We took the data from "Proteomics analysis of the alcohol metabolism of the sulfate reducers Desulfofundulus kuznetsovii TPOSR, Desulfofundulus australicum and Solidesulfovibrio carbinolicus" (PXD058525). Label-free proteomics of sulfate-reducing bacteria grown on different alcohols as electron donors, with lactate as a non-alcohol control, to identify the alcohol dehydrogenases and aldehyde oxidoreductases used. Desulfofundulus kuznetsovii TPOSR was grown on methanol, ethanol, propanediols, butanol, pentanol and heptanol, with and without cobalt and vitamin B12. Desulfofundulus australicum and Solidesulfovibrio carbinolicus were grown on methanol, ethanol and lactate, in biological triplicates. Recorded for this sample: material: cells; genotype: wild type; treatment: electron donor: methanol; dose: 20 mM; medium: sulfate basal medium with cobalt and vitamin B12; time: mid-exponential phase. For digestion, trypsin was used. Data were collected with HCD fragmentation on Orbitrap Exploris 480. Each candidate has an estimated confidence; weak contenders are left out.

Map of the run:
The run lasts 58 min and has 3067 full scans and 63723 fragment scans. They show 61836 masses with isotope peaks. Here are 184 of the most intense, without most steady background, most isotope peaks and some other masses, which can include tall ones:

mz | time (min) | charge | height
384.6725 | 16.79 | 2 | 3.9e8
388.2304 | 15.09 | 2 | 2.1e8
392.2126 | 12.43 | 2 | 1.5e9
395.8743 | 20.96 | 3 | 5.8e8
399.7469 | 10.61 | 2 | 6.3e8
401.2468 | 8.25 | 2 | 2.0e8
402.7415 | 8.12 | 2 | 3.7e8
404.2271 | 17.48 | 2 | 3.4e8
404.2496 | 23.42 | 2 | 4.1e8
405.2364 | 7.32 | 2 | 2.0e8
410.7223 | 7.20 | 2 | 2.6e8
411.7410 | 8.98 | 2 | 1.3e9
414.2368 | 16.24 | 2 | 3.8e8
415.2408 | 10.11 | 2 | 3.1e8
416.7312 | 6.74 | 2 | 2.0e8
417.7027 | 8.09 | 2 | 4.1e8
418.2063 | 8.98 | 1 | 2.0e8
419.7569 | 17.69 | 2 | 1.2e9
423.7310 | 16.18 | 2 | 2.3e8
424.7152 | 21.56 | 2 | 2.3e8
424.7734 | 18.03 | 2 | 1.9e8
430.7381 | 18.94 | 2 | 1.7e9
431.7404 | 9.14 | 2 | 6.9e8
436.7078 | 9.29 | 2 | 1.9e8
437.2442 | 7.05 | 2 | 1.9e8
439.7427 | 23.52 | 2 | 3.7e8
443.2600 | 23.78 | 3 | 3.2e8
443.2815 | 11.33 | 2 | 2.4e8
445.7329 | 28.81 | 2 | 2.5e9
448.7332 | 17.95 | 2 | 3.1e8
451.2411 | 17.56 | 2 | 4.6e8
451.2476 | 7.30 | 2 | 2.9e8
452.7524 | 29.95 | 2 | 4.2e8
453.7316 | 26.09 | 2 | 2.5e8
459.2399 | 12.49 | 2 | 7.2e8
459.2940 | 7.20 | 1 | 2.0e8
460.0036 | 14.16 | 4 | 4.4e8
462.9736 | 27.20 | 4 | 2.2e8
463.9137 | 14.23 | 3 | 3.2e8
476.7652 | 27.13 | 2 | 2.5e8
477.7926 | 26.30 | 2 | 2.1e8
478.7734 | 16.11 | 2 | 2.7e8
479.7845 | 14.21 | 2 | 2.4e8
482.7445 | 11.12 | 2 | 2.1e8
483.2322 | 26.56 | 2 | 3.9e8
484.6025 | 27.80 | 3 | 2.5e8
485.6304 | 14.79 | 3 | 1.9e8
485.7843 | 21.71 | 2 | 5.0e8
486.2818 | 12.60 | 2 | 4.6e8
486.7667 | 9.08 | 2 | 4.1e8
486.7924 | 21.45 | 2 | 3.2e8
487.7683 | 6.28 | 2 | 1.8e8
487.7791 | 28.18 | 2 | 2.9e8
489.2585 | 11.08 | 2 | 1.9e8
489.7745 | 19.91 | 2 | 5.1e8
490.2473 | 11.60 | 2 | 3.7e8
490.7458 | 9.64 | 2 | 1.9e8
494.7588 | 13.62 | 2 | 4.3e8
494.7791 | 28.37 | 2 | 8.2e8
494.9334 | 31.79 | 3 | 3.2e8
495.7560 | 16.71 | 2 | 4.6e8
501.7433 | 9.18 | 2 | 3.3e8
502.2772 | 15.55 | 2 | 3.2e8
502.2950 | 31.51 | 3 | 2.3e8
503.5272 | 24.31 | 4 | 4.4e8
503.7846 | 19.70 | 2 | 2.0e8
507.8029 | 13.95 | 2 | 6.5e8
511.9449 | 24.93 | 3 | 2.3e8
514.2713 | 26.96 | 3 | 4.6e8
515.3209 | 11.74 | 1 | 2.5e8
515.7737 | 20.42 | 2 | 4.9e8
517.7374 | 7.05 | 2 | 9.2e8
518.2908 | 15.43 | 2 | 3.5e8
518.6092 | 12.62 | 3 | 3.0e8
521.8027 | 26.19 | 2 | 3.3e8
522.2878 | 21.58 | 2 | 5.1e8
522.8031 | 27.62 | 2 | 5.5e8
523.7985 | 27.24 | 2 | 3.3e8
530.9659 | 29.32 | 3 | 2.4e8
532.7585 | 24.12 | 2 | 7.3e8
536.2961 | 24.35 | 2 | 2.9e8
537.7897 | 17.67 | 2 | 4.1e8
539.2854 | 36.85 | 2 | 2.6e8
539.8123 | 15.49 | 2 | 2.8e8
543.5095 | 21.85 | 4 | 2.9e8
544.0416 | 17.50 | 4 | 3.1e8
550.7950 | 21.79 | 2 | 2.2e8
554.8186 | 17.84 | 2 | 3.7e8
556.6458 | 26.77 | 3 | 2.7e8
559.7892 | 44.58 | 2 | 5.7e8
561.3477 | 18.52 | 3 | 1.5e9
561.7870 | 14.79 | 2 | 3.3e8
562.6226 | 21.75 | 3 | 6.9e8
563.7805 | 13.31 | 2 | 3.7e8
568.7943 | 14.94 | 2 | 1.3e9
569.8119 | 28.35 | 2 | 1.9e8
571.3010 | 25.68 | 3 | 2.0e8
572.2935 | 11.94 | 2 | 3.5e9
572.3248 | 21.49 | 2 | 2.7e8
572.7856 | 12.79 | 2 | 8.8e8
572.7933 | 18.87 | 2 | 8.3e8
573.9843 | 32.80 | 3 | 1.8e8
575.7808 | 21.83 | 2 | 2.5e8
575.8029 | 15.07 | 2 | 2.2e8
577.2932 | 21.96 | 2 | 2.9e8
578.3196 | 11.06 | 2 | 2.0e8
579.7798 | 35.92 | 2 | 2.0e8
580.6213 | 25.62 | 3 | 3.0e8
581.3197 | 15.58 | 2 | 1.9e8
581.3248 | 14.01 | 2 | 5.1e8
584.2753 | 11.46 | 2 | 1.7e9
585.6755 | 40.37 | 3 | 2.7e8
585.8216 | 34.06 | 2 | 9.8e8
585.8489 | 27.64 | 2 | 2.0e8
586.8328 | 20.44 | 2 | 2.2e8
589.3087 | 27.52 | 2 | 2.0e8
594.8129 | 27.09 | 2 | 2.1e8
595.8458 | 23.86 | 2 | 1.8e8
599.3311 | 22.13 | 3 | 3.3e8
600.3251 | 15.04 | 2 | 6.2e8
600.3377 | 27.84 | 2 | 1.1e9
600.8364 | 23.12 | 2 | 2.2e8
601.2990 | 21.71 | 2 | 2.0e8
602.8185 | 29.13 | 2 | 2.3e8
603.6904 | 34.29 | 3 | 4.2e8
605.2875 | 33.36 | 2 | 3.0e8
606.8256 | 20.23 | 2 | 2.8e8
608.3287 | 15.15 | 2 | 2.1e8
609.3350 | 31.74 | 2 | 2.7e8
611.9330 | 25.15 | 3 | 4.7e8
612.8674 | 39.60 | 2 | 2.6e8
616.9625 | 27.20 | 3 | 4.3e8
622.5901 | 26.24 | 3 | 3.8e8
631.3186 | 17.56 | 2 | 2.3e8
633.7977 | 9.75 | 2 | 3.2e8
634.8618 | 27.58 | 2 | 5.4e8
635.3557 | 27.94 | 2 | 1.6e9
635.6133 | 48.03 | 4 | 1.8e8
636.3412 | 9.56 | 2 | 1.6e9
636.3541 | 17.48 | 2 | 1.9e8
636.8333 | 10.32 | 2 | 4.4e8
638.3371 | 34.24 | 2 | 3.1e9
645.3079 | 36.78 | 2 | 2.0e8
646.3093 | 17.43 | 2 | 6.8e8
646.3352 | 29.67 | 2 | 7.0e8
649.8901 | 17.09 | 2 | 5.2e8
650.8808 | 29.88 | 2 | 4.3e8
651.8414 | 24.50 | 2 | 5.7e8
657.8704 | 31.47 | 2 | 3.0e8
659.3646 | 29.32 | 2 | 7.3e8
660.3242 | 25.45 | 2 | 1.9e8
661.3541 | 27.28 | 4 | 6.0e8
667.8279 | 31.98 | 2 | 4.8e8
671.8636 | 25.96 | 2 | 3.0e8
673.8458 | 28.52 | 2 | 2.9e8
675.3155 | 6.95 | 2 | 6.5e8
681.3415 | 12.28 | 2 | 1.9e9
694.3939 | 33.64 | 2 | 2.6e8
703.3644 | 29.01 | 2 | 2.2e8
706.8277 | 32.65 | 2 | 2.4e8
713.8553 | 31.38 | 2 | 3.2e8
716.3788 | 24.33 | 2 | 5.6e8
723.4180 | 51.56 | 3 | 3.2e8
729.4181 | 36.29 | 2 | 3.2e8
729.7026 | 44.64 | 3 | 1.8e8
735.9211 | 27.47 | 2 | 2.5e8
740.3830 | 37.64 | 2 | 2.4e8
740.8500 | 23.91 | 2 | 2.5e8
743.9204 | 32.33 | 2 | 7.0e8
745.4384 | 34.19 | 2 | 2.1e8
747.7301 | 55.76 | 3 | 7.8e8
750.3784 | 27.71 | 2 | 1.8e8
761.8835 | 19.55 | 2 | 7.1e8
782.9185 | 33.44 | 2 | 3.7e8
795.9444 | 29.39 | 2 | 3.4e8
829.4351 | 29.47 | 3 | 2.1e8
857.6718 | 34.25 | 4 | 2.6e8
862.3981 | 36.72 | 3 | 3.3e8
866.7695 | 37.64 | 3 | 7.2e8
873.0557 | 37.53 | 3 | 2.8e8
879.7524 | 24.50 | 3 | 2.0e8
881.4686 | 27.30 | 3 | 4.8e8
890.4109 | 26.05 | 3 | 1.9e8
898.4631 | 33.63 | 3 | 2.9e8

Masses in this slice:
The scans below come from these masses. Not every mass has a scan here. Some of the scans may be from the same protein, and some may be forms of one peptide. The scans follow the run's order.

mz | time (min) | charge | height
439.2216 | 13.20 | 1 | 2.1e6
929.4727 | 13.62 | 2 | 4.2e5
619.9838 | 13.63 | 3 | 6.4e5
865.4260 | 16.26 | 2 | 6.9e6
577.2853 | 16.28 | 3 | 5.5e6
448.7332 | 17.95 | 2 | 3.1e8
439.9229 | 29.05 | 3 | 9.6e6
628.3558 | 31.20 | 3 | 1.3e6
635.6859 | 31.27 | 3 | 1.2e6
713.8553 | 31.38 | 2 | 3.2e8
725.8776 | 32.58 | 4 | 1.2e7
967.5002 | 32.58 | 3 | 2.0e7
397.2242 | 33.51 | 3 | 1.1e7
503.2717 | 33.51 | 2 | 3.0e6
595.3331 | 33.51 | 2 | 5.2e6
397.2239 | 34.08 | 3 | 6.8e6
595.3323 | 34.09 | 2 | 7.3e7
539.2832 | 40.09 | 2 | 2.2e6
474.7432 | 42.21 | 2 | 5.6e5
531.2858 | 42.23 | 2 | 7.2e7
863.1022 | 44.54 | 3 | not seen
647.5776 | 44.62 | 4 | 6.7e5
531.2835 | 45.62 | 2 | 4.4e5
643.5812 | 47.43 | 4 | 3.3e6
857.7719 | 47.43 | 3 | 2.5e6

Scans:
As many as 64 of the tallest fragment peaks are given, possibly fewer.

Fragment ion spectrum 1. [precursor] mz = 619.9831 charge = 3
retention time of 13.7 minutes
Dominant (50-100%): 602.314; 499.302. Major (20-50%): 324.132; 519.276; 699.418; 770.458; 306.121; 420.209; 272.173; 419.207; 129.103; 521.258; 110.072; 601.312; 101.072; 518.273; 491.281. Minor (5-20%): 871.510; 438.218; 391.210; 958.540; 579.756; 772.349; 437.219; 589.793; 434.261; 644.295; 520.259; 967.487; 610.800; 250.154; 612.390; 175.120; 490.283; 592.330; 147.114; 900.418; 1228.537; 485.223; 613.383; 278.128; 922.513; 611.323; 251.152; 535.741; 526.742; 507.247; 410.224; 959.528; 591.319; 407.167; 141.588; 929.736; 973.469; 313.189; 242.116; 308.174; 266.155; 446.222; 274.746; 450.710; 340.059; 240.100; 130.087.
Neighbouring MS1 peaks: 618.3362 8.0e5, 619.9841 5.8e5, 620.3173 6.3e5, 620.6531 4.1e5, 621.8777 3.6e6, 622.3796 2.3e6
Sequences that fit: {"KEQEEQQSTASLPVQR": "high"}
Peak annotations:
- immonium Q, 101.072
- y1+, 175.120
- y4++, 250.154
- b7++, 450.710
- b8-H2O++, 485.223
- y4+, 499.302
- b9-H2O++, 535.741
- y5+, 612.390
- b5+, 644.295
- y6+, 699.418
- y7+, 770.458
- b6+, 772.349
- y8+, 871.510
- b7+, 900.418
- y9+, 958.540
- b11-H2O+, 1228.537

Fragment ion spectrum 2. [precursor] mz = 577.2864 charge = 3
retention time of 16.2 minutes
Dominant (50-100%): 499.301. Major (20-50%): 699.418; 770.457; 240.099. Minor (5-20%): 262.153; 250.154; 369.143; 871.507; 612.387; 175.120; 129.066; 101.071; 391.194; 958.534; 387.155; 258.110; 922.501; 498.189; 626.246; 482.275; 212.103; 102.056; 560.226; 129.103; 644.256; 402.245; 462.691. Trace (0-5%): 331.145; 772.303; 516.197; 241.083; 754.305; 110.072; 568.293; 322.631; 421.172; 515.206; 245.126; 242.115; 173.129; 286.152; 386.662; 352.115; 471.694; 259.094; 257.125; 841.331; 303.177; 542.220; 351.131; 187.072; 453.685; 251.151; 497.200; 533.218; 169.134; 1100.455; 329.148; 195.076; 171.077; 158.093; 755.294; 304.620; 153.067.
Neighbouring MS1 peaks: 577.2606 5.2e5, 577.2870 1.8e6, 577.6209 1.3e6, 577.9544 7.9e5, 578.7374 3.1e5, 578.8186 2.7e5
Compared with scan 1, this peptide measures about 128.09 Da lighter. Recurring here: scan 1's y1+, y4+, y4++, y5+, y6+, y7+, y8+ and y9+. Moved by the same mass: that scan's b5+ to 516.197 (b4+ here), b6+ to 644.256 (b5+ here).
Sequences that fit: {"EQEEQQSTASLPVQR": "high"}
Peak annotations:
- immonium Q, 101.071
- a1+, 102.056
- y1-NH3+, 158.093
- y1+, 175.120
- b2-H2O+, 240.099
- b2-NH3+, 241.083
- y4++, 250.154
- internal QQ, 257.125
- b2+, 258.110
- internal EE, 259.094
- y2-NH3+, 286.152
- y2+, 303.177
- b3-H2O+, 369.143
- b3+, 387.155
- y3+, 402.245
- y4-NH3+, 482.275
- b4-H2O+, 498.189
- y4+, 499.301
- b4+, 516.197
- y5+, 612.387
- b5-H2O+, 626.246
- b5+, 644.256
- y6+, 699.418
- b6-H2O+, 754.305
- b6-NH3+, 755.294
- y7+, 770.457
- b7-H2O+, 841.331
- y8+, 871.507
- y9+, 958.534
- b10-H2O+, 1100.455

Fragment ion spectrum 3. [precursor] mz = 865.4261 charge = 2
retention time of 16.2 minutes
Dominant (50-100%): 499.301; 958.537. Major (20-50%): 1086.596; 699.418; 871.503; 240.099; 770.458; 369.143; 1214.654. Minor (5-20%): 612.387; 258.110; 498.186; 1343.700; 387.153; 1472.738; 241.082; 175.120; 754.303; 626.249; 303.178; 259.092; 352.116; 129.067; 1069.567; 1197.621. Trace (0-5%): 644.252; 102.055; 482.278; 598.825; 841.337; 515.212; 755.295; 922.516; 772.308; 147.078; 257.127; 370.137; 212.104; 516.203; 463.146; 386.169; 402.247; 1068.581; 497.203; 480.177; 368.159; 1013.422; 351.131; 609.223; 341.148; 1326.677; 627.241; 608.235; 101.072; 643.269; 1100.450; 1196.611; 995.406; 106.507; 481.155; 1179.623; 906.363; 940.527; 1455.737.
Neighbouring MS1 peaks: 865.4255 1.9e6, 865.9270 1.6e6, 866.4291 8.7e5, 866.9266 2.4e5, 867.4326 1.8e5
The same neutral mass as scan 2, at another charge and at about the same time. Recurring here: scan 2's y2+, y3+, y4+, y5+, y6+, y7+, y8+ and y9+.
Sequences that fit: {"EQEEQQSTASLPVQR": "high"}
Peak annotations:
- immonium Q, 101.072
- a1+, 102.055
- y1+, 175.120
- b2-H2O+, 240.099
- b2-NH3+, 241.082
- internal QQ, 257.127
- b2+, 258.110
- internal EE, 259.092
- y2+, 303.178
- internal EQQ-H2O, 368.159
- b3-H2O+, 369.143
- internal EQQ, 386.169
- b3+, 387.153
- y3+, 402.247
- y4-NH3+, 482.278
- b4-H2O+, 498.186
- y4+, 499.301
- internal QEEQ, 515.212
- y11-H2O++, 598.825
- y5+, 612.387
- b5-H2O+, 626.249
- b5+, 644.252
- y6+, 699.418
- b6-H2O+, 754.303
- b6-NH3+, 755.295
- y7+, 770.458
- b6+, 772.308
- b7-H2O+, 841.337
- y8+, 871.503
- y9-H2O+, 940.527
- y9+, 958.537
- b9-H2O+, 1013.422
- y10-H2O+, 1068.581
- y10-NH3+, 1069.567
- y10+, 1086.596
- b10-H2O+, 1100.450
- y11-NH3+, 1197.621
- y11+, 1214.654
- y12-NH3+, 1326.677
- y12+, 1343.700
- y13+, 1472.738

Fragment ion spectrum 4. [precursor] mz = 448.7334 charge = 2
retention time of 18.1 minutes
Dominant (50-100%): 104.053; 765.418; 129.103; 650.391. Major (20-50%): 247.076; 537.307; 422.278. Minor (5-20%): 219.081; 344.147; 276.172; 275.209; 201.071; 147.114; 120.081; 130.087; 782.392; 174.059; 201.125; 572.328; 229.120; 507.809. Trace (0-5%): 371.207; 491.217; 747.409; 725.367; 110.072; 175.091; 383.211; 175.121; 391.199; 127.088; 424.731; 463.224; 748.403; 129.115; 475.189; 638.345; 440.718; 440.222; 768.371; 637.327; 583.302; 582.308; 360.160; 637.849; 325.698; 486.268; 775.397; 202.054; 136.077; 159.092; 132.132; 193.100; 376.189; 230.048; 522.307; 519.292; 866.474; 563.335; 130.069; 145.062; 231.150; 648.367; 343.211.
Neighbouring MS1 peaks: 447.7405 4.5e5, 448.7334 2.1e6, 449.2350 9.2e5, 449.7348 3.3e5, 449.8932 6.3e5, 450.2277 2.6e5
Sequences that fit: {"MDIDFKK": "high"}
Peak annotations:
- immonium M, 104.053
- immonium F, 120.081
- y1-H2O+, 129.103
- y1-NH3+, 130.087
- y1+, 147.114
- internal DI-CO, 201.125
- a2+, 219.081
- internal DI, 229.120
- b2+, 247.076
- y2+, 275.209
- internal FK, 276.172
- y5++, 325.698
- internal DID, 344.147
- b3+, 360.160
- internal IDF, 376.189
- y6++, 383.211
- internal DFK, 391.199
- y3+, 422.278
- precursor-NH3++, 440.222
- b4+, 475.189
- internal DIDF, 491.217
- y4-H2O+, 519.292
- y4+, 537.307
- y5+, 650.391
- y6-H2O+, 747.409
- y6+, 765.418

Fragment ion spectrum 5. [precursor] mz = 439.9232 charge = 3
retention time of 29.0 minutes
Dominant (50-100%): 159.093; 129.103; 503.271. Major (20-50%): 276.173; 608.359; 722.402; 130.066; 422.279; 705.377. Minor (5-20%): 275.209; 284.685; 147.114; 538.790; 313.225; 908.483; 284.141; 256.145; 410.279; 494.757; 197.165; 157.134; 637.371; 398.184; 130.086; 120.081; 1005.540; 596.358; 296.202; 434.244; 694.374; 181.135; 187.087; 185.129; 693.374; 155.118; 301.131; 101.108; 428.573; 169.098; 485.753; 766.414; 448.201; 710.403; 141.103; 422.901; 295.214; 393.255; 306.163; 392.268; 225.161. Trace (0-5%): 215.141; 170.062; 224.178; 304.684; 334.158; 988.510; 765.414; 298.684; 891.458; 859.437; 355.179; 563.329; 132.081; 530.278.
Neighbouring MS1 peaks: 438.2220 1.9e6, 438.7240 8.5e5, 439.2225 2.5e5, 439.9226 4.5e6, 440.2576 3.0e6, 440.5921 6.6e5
Sequences that fit: {"KLAPWNWFKK": "high"}
Peak annotations:
- a1+, 101.108
- immonium F, 120.081
- y1-H2O+, 129.103
- y1-NH3+, 130.086
- internal AP-CO, 141.103
- y1+, 147.114
- internal LA-CO, 157.134
- immonium W, 159.093
- internal AP, 169.098
- internal LA, 185.129
- b2-H2O+, 224.178
- b2-NH3+, 225.161
- internal PW-CO, 256.145
- y2+, 275.209
- internal FK, 276.173
- internal PW, 284.141
- b3-H2O+, 295.214
- b3-NH3+, 296.202
- b5++, 298.684
- internal WN, 301.131
- y4++, 304.684
- internal WF-CO, 306.163
- b3+, 313.225
- internal WF, 334.158
- internal APW, 355.179
- b4-H2O+, 392.268
- b4-NH3+, 393.255
- internal PWN, 398.184
- b4+, 410.279
- y3+, 422.279
- precursor-NH3+++, 434.244
- internal NWF, 448.201
- y7-NH3++, 494.757
- y7++, 503.271
- y8-NH3++, 530.278
- y8++, 538.790
- b5+, 596.358
- y4+, 608.359
- b6-NH3+, 693.374
- y5-NH3+, 705.377
- b6+, 710.403
- y5+, 722.402
- y6-NH3+, 891.458
- y6+, 908.483
- y7-NH3+, 988.510
- y7+, 1005.540

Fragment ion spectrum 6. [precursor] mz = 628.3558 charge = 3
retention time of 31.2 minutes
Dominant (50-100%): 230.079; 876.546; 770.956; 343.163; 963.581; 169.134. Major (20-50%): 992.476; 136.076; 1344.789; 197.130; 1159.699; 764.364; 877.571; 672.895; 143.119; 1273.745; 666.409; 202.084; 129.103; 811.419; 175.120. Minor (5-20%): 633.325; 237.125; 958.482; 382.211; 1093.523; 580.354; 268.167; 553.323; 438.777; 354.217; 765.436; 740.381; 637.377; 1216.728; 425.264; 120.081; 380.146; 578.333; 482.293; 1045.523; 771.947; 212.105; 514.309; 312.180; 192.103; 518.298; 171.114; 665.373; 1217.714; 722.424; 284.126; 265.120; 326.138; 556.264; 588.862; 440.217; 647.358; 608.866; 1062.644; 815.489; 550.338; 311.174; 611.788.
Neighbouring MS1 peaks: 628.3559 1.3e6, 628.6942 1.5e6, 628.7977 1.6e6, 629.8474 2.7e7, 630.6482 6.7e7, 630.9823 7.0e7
Sequences that fit: {"NDLPVAGGPVSPILQLHR": "high"}
Peak annotations:
- internal VA-CO, 143.119
- internal PV-CO, 169.134
- internal VA, 171.114
- y1+, 175.120
- internal PV, 197.130
- a2+, 202.084
- internal GGP, 212.105
- b2+, 230.079
- internal PVA, 268.167
- internal GGPV, 311.174
- y2+, 312.180
- b3-NH3+, 326.138
- b3+, 343.163
- internal PVAGG, 382.211
- y3+, 425.264
- y7++, 438.777
- b4+, 440.217
- y8++, 482.293
- y15+++, 514.309
- y4+, 553.323
- y10++, 580.354
- y11++, 608.866
- y12++, 637.377
- y5+, 666.409
- y13++, 672.895
- y14++, 722.424
- y15++, 770.956
- y7+, 876.546
- y8+, 963.581
- y9+, 1062.644
- y10+, 1159.699
- y11+, 1216.728
- y12+, 1273.745
- y13+, 1344.789
Apparently also in the isolation window: YTDLMDLTER/2 at m/z 628.80, with b2+ 265.120, b3+ 380.146, y4+ 518.298, y5+ 633.325, y6+ 764.364, y8+ 992.476, y9+ 1093.523

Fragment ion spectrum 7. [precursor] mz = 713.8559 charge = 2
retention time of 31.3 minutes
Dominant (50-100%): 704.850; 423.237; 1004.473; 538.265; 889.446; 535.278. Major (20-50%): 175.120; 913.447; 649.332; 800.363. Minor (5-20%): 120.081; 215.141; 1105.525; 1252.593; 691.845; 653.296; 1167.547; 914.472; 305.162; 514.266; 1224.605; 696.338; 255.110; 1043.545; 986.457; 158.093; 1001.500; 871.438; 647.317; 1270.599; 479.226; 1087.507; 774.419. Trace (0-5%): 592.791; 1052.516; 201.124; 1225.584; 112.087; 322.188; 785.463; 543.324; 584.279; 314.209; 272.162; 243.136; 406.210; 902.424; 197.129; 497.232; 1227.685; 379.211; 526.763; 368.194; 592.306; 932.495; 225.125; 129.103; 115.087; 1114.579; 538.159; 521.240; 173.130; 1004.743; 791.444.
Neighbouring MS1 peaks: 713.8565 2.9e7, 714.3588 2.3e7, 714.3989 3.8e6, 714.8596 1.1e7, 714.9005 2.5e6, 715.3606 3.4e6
Sequences that fit: {"EIDRLFDDTFR": "high"}
Peak annotations:
- immonium R-NH3, 112.087
- immonium F, 120.081
- y1-NH3+, 158.093
- y1+, 175.120
- a2+, 215.141
- b2-H2O+, 225.125
- b2+, 243.136
- y2-NH3+, 305.162
- y2+, 322.188
- y3-NH3+, 406.210
- y3+, 423.237
- b4+, 514.266
- y4-NH3+, 521.240
- y8-NH3++, 526.763
- y8++, 535.278
- y4+, 538.265
- y9-NH3++, 584.279
- y9++, 592.791
- y10++, 649.332
- y5+, 653.296
- precursor-H2O++, 704.850
- b6+, 774.419
- y6+, 800.363
- b7-H2O+, 871.438
- b7+, 889.446
- y7+, 913.447
- b8-H2O+, 986.457
- b8+, 1004.473
- y8-NH3+, 1052.516
- b9-H2O+, 1087.507
- b9+, 1105.525
- y9-NH3+, 1167.547
- b10+, 1252.593
Apparently also in the isolation window: TVLIVEDDPLSAR/2 at m/z 714.40, with b2+ 201.124, b3+ 314.209, y5+ 543.324, y8+ 902.424, y9+ 1001.500, y10+ 1114.579

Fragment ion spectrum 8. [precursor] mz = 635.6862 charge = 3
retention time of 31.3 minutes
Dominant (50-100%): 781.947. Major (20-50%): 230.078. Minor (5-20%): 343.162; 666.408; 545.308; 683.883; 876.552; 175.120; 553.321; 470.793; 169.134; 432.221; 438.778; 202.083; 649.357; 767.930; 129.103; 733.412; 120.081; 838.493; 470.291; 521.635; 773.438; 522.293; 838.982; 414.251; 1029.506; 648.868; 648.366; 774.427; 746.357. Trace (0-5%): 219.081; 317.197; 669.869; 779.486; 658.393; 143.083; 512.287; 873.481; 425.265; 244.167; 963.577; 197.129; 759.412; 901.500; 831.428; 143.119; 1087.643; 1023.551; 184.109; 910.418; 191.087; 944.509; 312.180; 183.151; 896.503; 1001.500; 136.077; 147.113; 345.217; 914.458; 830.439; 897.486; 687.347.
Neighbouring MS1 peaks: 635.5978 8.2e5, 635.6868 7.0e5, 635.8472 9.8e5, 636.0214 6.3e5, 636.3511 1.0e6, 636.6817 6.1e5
Sequences that fit: no confident match

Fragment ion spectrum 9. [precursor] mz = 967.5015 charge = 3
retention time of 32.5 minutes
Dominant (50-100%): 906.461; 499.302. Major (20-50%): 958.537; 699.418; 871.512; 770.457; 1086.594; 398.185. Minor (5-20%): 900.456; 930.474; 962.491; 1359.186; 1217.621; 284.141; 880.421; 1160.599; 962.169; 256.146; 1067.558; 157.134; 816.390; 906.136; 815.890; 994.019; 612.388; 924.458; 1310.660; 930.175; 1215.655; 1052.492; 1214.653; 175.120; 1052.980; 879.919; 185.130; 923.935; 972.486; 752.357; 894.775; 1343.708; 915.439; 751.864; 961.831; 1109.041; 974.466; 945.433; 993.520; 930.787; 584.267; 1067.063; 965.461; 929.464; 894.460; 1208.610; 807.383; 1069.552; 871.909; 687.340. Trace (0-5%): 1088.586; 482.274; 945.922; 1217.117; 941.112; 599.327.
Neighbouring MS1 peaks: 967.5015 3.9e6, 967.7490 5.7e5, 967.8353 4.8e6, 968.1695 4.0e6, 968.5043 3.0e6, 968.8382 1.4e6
Against scan 1, this peptide measures about 1042.56 Da heavier. Recurring here: that scan's y1+, y4+, y5+, y6+, y7+, y8+ and y9+.
Sequences that fit: {"LAPWNWFKKEQEEQQSTASLPVQR": "high"}
Peak annotations:
- a2+, 157.134
- y1+, 175.120
- b2+, 185.130
- internal PWN, 398.185
- y4-NH3+, 482.274
- y4+, 499.302
- internal PWNW, 584.267
- y11-NH3++, 599.327
- y5+, 612.388
- y6+, 699.418
- y7+, 770.457
- y8+, 871.512
- y16++, 929.464
- y9+, 958.537
- precursor-NH3+++, 961.831
- precursor-NH3+++ 13C, 962.169
- y17++, 993.520
- y17++ 13C, 994.019
- y18++, 1067.063
- y18++ 13C, 1067.558
- y10+, 1086.594
- y20-NH3++, 1208.610
- y11+, 1214.653
- y11+ 13C, 1215.655
- y20++, 1217.117
- y12+, 1343.708

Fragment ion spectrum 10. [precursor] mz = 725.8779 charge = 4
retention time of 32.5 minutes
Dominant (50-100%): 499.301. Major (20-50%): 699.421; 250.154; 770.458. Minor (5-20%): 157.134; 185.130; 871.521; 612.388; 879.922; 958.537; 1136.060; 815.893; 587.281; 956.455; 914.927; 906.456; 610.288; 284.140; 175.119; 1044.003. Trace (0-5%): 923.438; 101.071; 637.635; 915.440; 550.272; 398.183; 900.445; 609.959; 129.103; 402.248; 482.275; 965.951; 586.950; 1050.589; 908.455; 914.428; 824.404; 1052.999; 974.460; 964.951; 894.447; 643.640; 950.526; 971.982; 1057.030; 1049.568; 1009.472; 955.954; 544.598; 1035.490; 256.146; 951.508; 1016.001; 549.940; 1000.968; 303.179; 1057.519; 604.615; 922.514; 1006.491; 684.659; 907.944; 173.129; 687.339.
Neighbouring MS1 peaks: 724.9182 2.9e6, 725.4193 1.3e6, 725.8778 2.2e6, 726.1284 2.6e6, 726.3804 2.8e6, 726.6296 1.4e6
Same neutral mass as scan 9, in a different charge state and at about the same time. Recurring here: that scan's b2+, y1+, y4+, y5+, y6+, y7+ and y9+.
Sequences that fit: {"LAPWNWFKKEQEEQQSTASLPVQR": "fairly high"}
Peak annotations:
- immonium Q, 101.071
- a2+, 157.134
- y1+, 175.119
- b2+, 185.130
- y4++, 250.154
- internal PW-CO, 256.146
- internal PW, 284.140
- y2+, 303.179
- internal PWN, 398.183
- y3+, 402.248
- y4-NH3+, 482.275
- y4+, 499.301
- y5+, 612.388
- y6+, 699.421
- y7+, 770.458
- b14++, 907.944
- y9+, 958.537
- b15++, 971.982
- b16-H2O++, 1006.491
- b17-NH3++, 1057.519
- b19-H2O++, 1136.060

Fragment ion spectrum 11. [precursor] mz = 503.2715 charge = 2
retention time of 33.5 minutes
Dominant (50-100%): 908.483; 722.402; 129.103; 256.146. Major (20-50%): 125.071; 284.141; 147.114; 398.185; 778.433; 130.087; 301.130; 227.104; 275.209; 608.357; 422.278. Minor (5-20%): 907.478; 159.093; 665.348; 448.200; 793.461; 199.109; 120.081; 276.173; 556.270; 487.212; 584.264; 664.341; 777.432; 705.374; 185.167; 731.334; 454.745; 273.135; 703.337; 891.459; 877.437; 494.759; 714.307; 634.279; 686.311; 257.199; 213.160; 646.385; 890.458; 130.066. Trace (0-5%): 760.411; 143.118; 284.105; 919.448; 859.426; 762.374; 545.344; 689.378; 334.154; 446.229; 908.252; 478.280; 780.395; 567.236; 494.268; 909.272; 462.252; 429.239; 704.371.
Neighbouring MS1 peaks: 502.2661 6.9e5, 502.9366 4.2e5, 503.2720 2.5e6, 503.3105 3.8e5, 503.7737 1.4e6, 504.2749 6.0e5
Against scan 5, this peptide measures about 312.22 Da lighter. The peaks in common include that scan's y1+, y2+, y3+, y4+, y5+ and y6+. Moved by the same mass: that scan's b5+ to 284.141 (b2+ here), b6+ to 398.185 (b3+ here).
Sequences that fit: {"PWNWFKK": "high"}
Peak annotations:
- immonium F, 120.081
- y1-H2O+, 129.103
- y1-NH3+, 130.087
- y1+, 147.114
- immonium W, 159.093
- a2+, 256.146
- y2-H2O+, 257.199
- internal WN-CO, 273.135
- y2+, 275.209
- internal FK, 276.173
- b2+, 284.141
- internal WN, 301.130
- b3+, 398.185
- y3+, 422.278
- y6-NH3++, 446.229
- internal NWF, 448.200
- y6++, 454.745
- internal WFK, 462.252
- internal WNW, 487.212
- precursor-H2O++, 494.268
- precursor-NH3++, 494.759
- a4+, 556.270
- b4-NH3+, 567.236
- b4+, 584.264
- y4+, 608.357
- internal WNWF, 634.279
- a5+, 703.337
- y5-NH3+, 705.374
- b5-NH3+, 714.307
- y5+, 722.402
- b5+, 731.334
- b6+, 859.426
- y6-NH3+, 891.459
- y6+, 908.483

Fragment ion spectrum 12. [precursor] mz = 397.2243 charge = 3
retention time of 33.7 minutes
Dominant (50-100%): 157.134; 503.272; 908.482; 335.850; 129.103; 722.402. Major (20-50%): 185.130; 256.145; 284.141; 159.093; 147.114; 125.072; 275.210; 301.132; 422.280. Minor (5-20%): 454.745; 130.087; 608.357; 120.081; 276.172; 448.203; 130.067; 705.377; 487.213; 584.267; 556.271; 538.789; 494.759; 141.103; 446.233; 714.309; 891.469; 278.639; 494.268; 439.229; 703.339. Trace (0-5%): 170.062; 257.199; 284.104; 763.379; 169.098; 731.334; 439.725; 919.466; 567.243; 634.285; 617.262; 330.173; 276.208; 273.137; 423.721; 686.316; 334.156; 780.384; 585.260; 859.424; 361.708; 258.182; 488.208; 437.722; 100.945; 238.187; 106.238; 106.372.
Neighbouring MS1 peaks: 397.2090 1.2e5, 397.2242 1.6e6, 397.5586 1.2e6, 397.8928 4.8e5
Compared with scan 5, the neutral mass is about 128.10 Da lighter. Shared peaks include that scan's y1+, y2+, y3+, y4+, y5+, y6+, y7++ and y8++. Shifted by that mass: that scan's b3+ to 185.130 (b2+ here).
Sequences that fit: {"LAPWNWFKK": "high"}
Peak annotations:
- immonium F, 120.081
- y1-H2O+, 129.103
- y1-NH3+, 130.087
- internal AP-CO, 141.103
- y1+, 147.114
- a2+, 157.134
- immonium W, 159.093
- internal AP, 169.098
- b2+, 185.130
- internal PW-CO, 256.145
- y2-H2O+, 257.199
- y2-NH3+, 258.182
- internal WN-CO, 273.137
- y2+, 275.210
- internal FK, 276.172
- internal PW, 284.141
- internal WN, 301.132
- internal WF, 334.156
- y7+++, 335.850
- y5++, 361.708
- y3+, 422.280
- y6-NH3++, 446.233
- internal NWF, 448.203
- y6++, 454.745
- internal WNW, 487.213
- y7-NH3++, 494.759
- y7++, 503.272
- y8++, 538.789
- internal PWNW, 584.267
- y4+, 608.357
- internal WNWF, 634.285
- y5-NH3+, 705.377
- y5+, 722.402
- internal PWNWF, 731.334
- internal PWNWFK, 859.424
- y6+, 908.482

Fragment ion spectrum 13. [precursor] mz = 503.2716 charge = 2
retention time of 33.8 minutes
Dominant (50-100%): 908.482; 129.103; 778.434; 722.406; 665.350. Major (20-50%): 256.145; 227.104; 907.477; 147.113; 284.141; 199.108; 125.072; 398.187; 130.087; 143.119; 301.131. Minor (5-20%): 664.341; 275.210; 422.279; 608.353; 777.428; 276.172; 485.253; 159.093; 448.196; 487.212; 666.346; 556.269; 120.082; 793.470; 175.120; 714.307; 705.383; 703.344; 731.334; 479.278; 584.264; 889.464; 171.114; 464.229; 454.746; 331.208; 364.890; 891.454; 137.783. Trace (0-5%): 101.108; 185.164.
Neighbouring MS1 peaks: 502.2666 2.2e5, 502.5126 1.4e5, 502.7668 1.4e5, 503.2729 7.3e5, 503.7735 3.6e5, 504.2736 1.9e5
Same precursor as scan 11 and at about the same time. The peaks in common include that scan's b5+, y1+, y2+, y3+, y4+, y5+, y6+ and y6++.
Sequences that fit: {"PWNWFKK": "high"}
Peak annotations:
- immonium K, 101.108
- immonium F, 120.082
- y1-H2O+, 129.103
- y1-NH3+, 130.087
- y1+, 147.113
- immonium W, 159.093
- a2+, 256.145
- y2+, 275.210
- internal FK, 276.172
- b2+, 284.141
- internal WN, 301.131
- b3+, 398.187
- y3+, 422.279
- y6++, 454.746
- internal WNW, 487.212
- a4+, 556.269
- b4+, 584.264
- y4+, 608.353
- y5-NH3+, 705.383
- b5-NH3+, 714.307
- y5+, 722.406
- b5+, 731.334
- y6-NH3+, 891.454
- y6+, 908.482

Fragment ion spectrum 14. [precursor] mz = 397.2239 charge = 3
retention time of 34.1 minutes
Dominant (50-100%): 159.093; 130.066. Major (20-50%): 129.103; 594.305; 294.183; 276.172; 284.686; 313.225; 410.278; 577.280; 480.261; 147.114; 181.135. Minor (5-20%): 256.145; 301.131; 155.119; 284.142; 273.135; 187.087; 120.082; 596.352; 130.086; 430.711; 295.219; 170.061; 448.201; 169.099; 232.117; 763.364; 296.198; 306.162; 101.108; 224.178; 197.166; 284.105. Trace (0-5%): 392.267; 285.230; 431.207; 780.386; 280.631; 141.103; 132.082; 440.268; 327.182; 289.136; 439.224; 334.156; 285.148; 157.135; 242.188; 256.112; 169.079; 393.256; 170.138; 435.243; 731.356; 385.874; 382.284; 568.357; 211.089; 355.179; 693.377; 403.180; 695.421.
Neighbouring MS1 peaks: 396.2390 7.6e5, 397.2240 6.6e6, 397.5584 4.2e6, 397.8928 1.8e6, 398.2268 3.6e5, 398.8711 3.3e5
Relative to scan 5, this peptide measures about 128.10 Da lighter. Shared peaks include that scan's b3+, b4+ and y1+. Shifted by that mass, divided by the ion's charge: that scan's y3+ to 294.183 (y2+ here), y4+ to 480.261 (y3+ here), y5+ to 594.305 (y4+ here), y6+ to 780.386 (y5+ here), y7++ to 439.224 (y6++ here).
Sequences that fit: {"KLAPWNWFK": "high"}
Peak annotations:
- a1+, 101.108
- immonium F, 120.082
- y1-H2O+, 129.103
- y1-NH3+, 130.086
- internal AP-CO, 141.103
- y1+, 147.114
- immonium W, 159.093
- internal AP, 169.099
- b2-H2O+, 224.178
- b2+, 242.188
- internal PW-CO, 256.145
- internal WN-CO, 273.135
- y2-H2O+, 276.172
- internal PW, 284.142
- a3+, 285.230
- y2+, 294.183
- b3-NH3+, 296.198
- internal WN, 301.131
- internal WF-CO, 306.162
- b3+, 313.225
- internal WF, 334.156
- internal APW, 355.179
- a4+, 382.284
- b4-H2O+, 392.267
- b4-NH3+, 393.256
- b4+, 410.278
- y6-NH3++, 430.711
- y6++, 439.224
- internal NWF, 448.201
- y3+, 480.261
- y4-NH3+, 577.280
- y4+, 594.305
- b6-NH3+, 693.377
- y5-NH3+, 763.364
- y5+, 780.386

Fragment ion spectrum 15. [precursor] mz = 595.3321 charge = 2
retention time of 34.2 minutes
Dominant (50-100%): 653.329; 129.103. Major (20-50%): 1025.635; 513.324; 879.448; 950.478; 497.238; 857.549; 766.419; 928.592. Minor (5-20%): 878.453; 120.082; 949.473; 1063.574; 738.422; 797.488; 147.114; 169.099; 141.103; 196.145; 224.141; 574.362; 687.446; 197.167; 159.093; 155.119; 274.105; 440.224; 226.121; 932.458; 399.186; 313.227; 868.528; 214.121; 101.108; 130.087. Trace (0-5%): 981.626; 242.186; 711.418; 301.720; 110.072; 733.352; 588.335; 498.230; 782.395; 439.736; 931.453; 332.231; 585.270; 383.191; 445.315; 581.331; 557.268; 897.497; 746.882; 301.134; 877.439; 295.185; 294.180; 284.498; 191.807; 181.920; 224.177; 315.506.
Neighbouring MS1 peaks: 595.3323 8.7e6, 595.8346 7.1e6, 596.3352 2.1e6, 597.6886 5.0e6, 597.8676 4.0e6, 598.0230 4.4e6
Same neutral mass as scan 14, at another charge and at about the same time. The peaks in common include scan 14's b2+, b3+, y1+ and y2+.
Sequences that fit: {"KLAPWNWFK": "fairly high"}
Peak annotations:
- a1+, 101.108
- immonium F, 120.082
- y1-H2O+, 129.103
- y1-NH3+, 130.087
- y1+, 147.114
- immonium W, 159.093
- b2-H2O+, 224.177
- b2+, 242.186
- y2+, 294.180
- b3+, 313.227
- b7-H2O++, 439.736
- b7-NH3++, 440.224
- y6+, 877.439
- b7-H2O+, 878.453
- b7-NH3+, 879.448
- y7-NH3+, 931.453

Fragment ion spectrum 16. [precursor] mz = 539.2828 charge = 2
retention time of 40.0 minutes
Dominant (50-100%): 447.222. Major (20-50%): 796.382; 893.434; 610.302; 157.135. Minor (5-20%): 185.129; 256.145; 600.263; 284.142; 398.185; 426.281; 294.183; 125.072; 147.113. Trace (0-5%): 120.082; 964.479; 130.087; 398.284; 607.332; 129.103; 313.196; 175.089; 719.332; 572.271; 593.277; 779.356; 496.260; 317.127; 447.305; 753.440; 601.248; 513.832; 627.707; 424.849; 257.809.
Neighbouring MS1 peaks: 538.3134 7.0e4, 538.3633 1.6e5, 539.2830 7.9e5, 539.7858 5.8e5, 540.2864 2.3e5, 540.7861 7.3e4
Relative to scan 12, this peptide measures about 112.10 Da lighter. The peaks in common include that scan's b2+ and y1+. Shifted by that mass, divided by the ion's charge: scan 12's y4+ to 496.260 (y3+ here), y5+ to 610.302 (y4+ here), y6+ to 796.382 (y5+ here), y7++ to 447.222 (y6++ here).
Sequences that fit: {"LAPWNW[Oxidation]FK": "fairly high"}
Peak annotations:
- immonium F, 120.082
- y1-H2O+, 129.103
- y1-NH3+, 130.087
- y1+, 147.113
- a2+, 157.135
- b2+, 185.129
- internal PW-CO, 256.145
- internal PW, 284.142
- y2+, 294.183
- internal NW[Oxidation], 317.127
- internal PWN, 398.185
- y6++, 447.222
- y3+, 496.260
- y4-NH3+, 593.277
- internal PWNW[Oxidation], 600.263
- y4+, 610.302
- y5-NH3+, 779.356
- y5+, 796.382
- y6+, 893.434
- y7+, 964.479

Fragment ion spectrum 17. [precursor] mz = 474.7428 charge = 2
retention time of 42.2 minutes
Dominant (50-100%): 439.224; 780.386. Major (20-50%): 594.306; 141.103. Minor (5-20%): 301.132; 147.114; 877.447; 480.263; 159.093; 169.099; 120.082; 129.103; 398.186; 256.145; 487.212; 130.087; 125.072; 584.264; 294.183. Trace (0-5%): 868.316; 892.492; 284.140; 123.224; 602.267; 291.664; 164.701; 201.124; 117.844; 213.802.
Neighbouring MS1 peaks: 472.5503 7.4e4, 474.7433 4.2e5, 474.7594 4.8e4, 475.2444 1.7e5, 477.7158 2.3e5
Compared with scan 15, this peptide measures about 241.18 Da lighter. Shared peaks include scan 15's y1+, y2+ and y6+.
Sequences that fit: {"APWNWFK": "high"}
Peak annotations:
- immonium F, 120.082
- y1-H2O+, 129.103
- y1-NH3+, 130.087
- a2+, 141.103
- y1+, 147.114
- immonium W, 159.093
- b2+, 169.099
- internal PW-CO, 256.145
- internal PW, 284.140
- y2+, 294.183
- internal WN, 301.132
- internal PWN, 398.186
- y6++, 439.224
- y3+, 480.263
- internal WNW, 487.212
- internal PWNW, 584.264
- y4+, 594.306
- y5+, 780.386
- y6+, 877.447

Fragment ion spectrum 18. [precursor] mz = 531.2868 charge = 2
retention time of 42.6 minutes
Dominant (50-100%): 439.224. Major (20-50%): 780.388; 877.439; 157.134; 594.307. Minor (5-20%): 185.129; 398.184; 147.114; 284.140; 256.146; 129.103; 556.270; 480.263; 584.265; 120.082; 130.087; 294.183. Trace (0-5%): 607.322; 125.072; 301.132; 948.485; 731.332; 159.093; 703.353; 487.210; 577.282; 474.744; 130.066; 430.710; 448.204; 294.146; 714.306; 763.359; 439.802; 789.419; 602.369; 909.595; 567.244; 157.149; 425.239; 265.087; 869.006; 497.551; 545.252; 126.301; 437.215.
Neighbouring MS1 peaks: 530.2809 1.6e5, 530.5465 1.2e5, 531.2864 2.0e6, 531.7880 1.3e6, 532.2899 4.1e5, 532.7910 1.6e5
Compared with scan 16, the neutral mass is about 15.99 Da lighter. Shared peaks include that scan's b2+, y1+ and y2+. Moved by the same mass, divided by the ion's charge: scan 16's y3+ to 480.263, y4+ to 594.307, y5+ to 780.388, y6+ to 877.439, y6++ to 439.224.
Sequences that fit: {"LAPWNWFK": "high"}
Peak annotations:
- immonium F, 120.082
- y1-H2O+, 129.103
- y1-NH3+, 130.087
- y1+, 147.114
- a2+, 157.134
- immonium W, 159.093
- b2+, 185.129
- internal PW-CO, 256.146
- internal PW, 284.140
- y2+, 294.183
- internal WN, 301.132
- internal PWN, 398.184
- y6-NH3++, 430.710
- y6++, 439.224
- internal NWF, 448.204
- y7++, 474.744
- y3+, 480.263
- internal WNW, 487.210
- y4-NH3+, 577.282
- internal PWNW, 584.265
- y4+, 594.307
- internal PWNWF, 731.332
- y5-NH3+, 763.359
- y5+, 780.388
- y6+, 877.439
- y7+, 948.485

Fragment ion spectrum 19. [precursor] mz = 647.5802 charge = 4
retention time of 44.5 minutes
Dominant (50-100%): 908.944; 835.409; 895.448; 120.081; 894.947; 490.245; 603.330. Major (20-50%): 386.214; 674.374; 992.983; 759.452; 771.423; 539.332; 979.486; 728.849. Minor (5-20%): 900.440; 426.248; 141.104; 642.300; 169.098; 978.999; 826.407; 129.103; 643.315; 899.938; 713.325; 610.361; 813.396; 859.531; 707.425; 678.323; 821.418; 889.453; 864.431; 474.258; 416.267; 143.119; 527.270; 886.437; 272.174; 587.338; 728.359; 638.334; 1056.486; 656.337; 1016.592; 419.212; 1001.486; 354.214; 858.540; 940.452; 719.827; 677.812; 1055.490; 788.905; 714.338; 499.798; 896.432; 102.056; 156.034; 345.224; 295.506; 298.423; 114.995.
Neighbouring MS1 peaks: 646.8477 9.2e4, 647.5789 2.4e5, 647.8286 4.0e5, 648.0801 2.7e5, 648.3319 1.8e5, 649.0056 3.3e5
Sequences that fit: {"EIDRLFDDTFRGFGFPALAM[Oxidation]PR": "fairly high"}
Peak annotations:
- a1+, 102.056
- immonium F, 120.081
- internal PA-CO, 141.104
- internal PA, 169.098
- y2+, 272.174
- y7-CH4SO++, 354.214
- y7++, 386.214
- y3+, 419.212
- y4-CH4SO+, 426.248
- y4+, 490.245
- y5-CH4SO+, 539.332
- y5+, 603.330
- precursor-NH3++++, 643.315
- y6+, 674.374
- y7-CH4SO+, 707.425
- y7+, 771.423
- b14-H2O++, 826.407
- b14++, 835.409
- b7+, 889.453
- b15-H2O++, 899.938
- b15-NH3++, 900.440
- b15++, 908.944
- b17++, 992.983
Apparently also in the isolation window: LRGYVGLVTGLTADLDNLADHSGAR/4 at m/z 646.85, with y5+ 527.270, y6+ 642.300, b7+ 759.452, b10+ 1016.592, y10+ 1055.490

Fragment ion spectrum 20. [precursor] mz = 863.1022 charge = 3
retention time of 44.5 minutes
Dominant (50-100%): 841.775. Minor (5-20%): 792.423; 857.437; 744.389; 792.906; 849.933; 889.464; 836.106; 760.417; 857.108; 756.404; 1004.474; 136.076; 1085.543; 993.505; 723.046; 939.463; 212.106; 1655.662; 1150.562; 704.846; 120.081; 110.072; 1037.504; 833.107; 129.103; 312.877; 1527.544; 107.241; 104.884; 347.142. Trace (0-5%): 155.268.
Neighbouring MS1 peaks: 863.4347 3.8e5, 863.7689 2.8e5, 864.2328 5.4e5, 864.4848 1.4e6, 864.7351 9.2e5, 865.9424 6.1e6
Sequences that fit: {"EIDRLFDDTFRGFGFPALAM[Oxidation]PR": "low"}
Peak annotations:
- immonium F, 120.081
- b11++, 704.846
- b6-H2O+, 756.404
- y14-CH4SO++, 760.417
- y14++, 792.423
- precursor-CH4SO+++, 841.775
- y15++, 849.933
- precursor-H2O+++, 857.108
- precursor-NH3+++, 857.437
- b7+, 889.464
- b8+, 1004.474
- y18++, 1037.504

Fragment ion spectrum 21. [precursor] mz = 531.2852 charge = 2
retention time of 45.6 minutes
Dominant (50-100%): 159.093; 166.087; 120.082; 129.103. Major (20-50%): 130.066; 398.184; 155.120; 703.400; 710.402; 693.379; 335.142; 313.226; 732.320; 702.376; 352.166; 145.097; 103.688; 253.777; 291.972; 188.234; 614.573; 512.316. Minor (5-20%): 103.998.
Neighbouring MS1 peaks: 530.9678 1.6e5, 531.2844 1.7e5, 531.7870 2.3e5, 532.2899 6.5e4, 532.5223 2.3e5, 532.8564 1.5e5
Relative to scan 14, the neutral mass is about 128.09 Da lighter. Recurring here: that scan's b3+. Moved by the same mass: scan 14's y2+ to 166.087 (y1+ here), y3+ to 352.166 (y2+ here).
Sequences that fit: {"KLAPWNWF": "low"}
Peak annotations:
- immonium F, 120.082
- immonium W, 159.093
- y1+, 166.087
- b3+, 313.226
- y2+, 352.166
- internal PWN, 398.184
- b6-NH3+, 693.379
- b6+, 710.402
- y5-NH3+, 732.320

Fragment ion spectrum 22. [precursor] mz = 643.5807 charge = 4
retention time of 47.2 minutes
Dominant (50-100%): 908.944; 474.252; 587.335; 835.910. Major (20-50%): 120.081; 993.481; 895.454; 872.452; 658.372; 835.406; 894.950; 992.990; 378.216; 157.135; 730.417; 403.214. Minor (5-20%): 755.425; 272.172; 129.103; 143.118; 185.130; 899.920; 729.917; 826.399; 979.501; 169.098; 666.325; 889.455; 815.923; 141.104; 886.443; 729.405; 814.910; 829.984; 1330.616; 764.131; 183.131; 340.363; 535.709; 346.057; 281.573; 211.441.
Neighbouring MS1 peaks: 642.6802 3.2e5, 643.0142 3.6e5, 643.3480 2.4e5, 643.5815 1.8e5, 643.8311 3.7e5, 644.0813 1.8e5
Compared with scan 19, the neutral mass is about 16.00 Da lighter. Shared peaks include that scan's b7+, b14++, b15++, b17++ and y2+. Moved by the same mass: scan 19's y3+ to 403.214, y4+ to 474.252, y5+ to 587.335, y6+ to 658.372, y7+ to 755.425.
Sequences that fit: {"EIDRLFDDTFRGFGFPALAMPR": "fairly high"}
Peak annotations:
- immonium F, 120.081
- internal PA-CO, 141.104
- internal AL-CO, 157.135
- internal PA, 169.098
- internal AL, 185.130
- y2+, 272.172
- y7++, 378.216
- y3+, 403.214
- y4+, 474.252
- y5+, 587.335
- y6+, 658.372
- y7+, 755.425
- b14-H2O++, 826.399
- b14++, 835.406
- b14++ 13C, 835.910
- b7+, 889.455
- b15++, 908.944
- b17++, 992.990

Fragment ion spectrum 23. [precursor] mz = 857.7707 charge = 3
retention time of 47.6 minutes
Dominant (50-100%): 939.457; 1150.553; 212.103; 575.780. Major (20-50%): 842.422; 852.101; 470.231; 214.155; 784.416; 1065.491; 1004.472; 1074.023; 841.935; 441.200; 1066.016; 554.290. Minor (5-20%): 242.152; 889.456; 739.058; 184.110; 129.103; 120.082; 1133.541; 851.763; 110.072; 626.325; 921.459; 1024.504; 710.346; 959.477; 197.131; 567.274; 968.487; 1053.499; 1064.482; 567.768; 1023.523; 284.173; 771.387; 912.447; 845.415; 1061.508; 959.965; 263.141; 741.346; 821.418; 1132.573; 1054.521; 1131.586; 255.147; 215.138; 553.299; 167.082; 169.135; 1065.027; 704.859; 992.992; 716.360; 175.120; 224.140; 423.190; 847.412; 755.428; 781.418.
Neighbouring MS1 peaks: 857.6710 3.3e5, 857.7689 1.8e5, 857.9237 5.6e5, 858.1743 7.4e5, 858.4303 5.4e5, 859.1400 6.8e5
Same neutral mass as scan 22, at another charge and at about the same time. Recurring here: scan 22's b7+, b17++ and y7+.
Sequences that fit: {"EIDRLFDDTFRGFGFPALAMPR": "fairly high"}
Peak annotations:
- immonium F, 120.082
- y1+, 175.120
- a2+, 215.138
- y2-NH3+, 255.147
- b11++, 704.859
- y7+, 755.428
- y14++, 784.416
- y15++, 841.935
- precursor-H2O+++, 851.763
- precursor-NH3+++, 852.101
- b7+, 889.456
- b17++, 992.992
- b8+, 1004.472
- b20++, 1150.553

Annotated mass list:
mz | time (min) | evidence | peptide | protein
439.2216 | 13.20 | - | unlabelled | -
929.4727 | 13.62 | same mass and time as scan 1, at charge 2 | KEQEEQQSTASLPVQR | Hsp20/alpha crystallin family protein (A0A4V0YQM5)
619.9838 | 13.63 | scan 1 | KEQEEQQSTASLPVQR | Hsp20/alpha crystallin family protein (A0A4V0YQM5)
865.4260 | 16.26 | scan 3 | EQEEQQSTASLPVQR | Hsp20/alpha crystallin family protein (A0A4V0YQM5)
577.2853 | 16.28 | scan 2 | EQEEQQSTASLPVQR | Hsp20/alpha crystallin family protein (A0A4V0YQM5)
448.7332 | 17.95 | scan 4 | MDIDFKK | Hsp20/alpha crystallin family protein (A0A4V0YQM5)
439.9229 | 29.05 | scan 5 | KLAPWNWFKK | Hsp20/alpha crystallin family protein (A0A4V0YQM5)
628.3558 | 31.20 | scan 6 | NDLPVAGGPVSPILQLHR | Hsp20/alpha crystallin family protein (A0A4V0YQM5)
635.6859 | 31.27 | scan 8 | unlabelled | -
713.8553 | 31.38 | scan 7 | EIDRLFDDTFR | Hsp20/alpha crystallin family protein (A0A4V0YQM5)
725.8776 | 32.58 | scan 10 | LAPWNWFKKEQEEQQSTASLPVQR | Hsp20/alpha crystallin family protein (A0A4V0YQM5)
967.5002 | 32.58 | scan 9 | LAPWNWFKKEQEEQQSTASLPVQR | Hsp20/alpha crystallin family protein (A0A4V0YQM5)
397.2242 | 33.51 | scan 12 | LAPWNWFKK | Hsp20/alpha crystallin family protein (A0A4V0YQM5)
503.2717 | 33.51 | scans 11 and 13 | PWNWFKK | Hsp20/alpha crystallin family protein (A0A4V0YQM5)
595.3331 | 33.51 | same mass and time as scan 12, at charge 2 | LAPWNWFKK | Hsp20/alpha crystallin family protein (A0A4V0YQM5)
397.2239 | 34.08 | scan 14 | KLAPWNWFK | Hsp20/alpha crystallin family protein (A0A4V0YQM5)
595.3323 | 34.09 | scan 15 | KLAPWNWFK | Hsp20/alpha crystallin family protein (A0A4V0YQM5)
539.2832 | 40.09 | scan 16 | LAPWNW[Oxidation]FK | Hsp20/alpha crystallin family protein (A0A4V0YQM5)
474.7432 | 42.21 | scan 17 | APWNWFK | Hsp20/alpha crystallin family protein (A0A4V0YQM5)
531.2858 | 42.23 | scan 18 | LAPWNWFK | Hsp20/alpha crystallin family protein (A0A4V0YQM5)
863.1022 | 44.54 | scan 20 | EIDRLFDDTFRGFGFPALAM[Oxidation]PR (uncertain) | Hsp20/alpha crystallin family protein (A0A4V0YQM5), if the peptide is right
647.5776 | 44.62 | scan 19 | EIDRLFDDTFRGFGFPALAM[Oxidation]PR | Hsp20/alpha crystallin family protein (A0A4V0YQM5)
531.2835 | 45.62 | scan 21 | KLAPWNWF (uncertain) | Hsp20/alpha crystallin family protein (A0A4V0YQM5), if the peptide is right
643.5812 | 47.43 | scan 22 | EIDRLFDDTFRGFGFPALAMPR | Hsp20/alpha crystallin family protein (A0A4V0YQM5)
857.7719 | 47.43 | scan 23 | EIDRLFDDTFRGFGFPALAMPR | Hsp20/alpha crystallin family protein (A0A4V0YQM5)

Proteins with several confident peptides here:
- Scans 1, 2, 3, 4, 5, 6, 7, 9, 10, 11, 12, 13, 14, 15, 16, 17, 18, 19, 22 and 23: 13 peptides of Hsp20/alpha crystallin family protein (C3Y92_06030, A0A4V0YQM5, Solidesulfovibrio carbinolicus). These scans cover residues 1-71 of its 189 residues. Scans 20 and 21 may belong here too.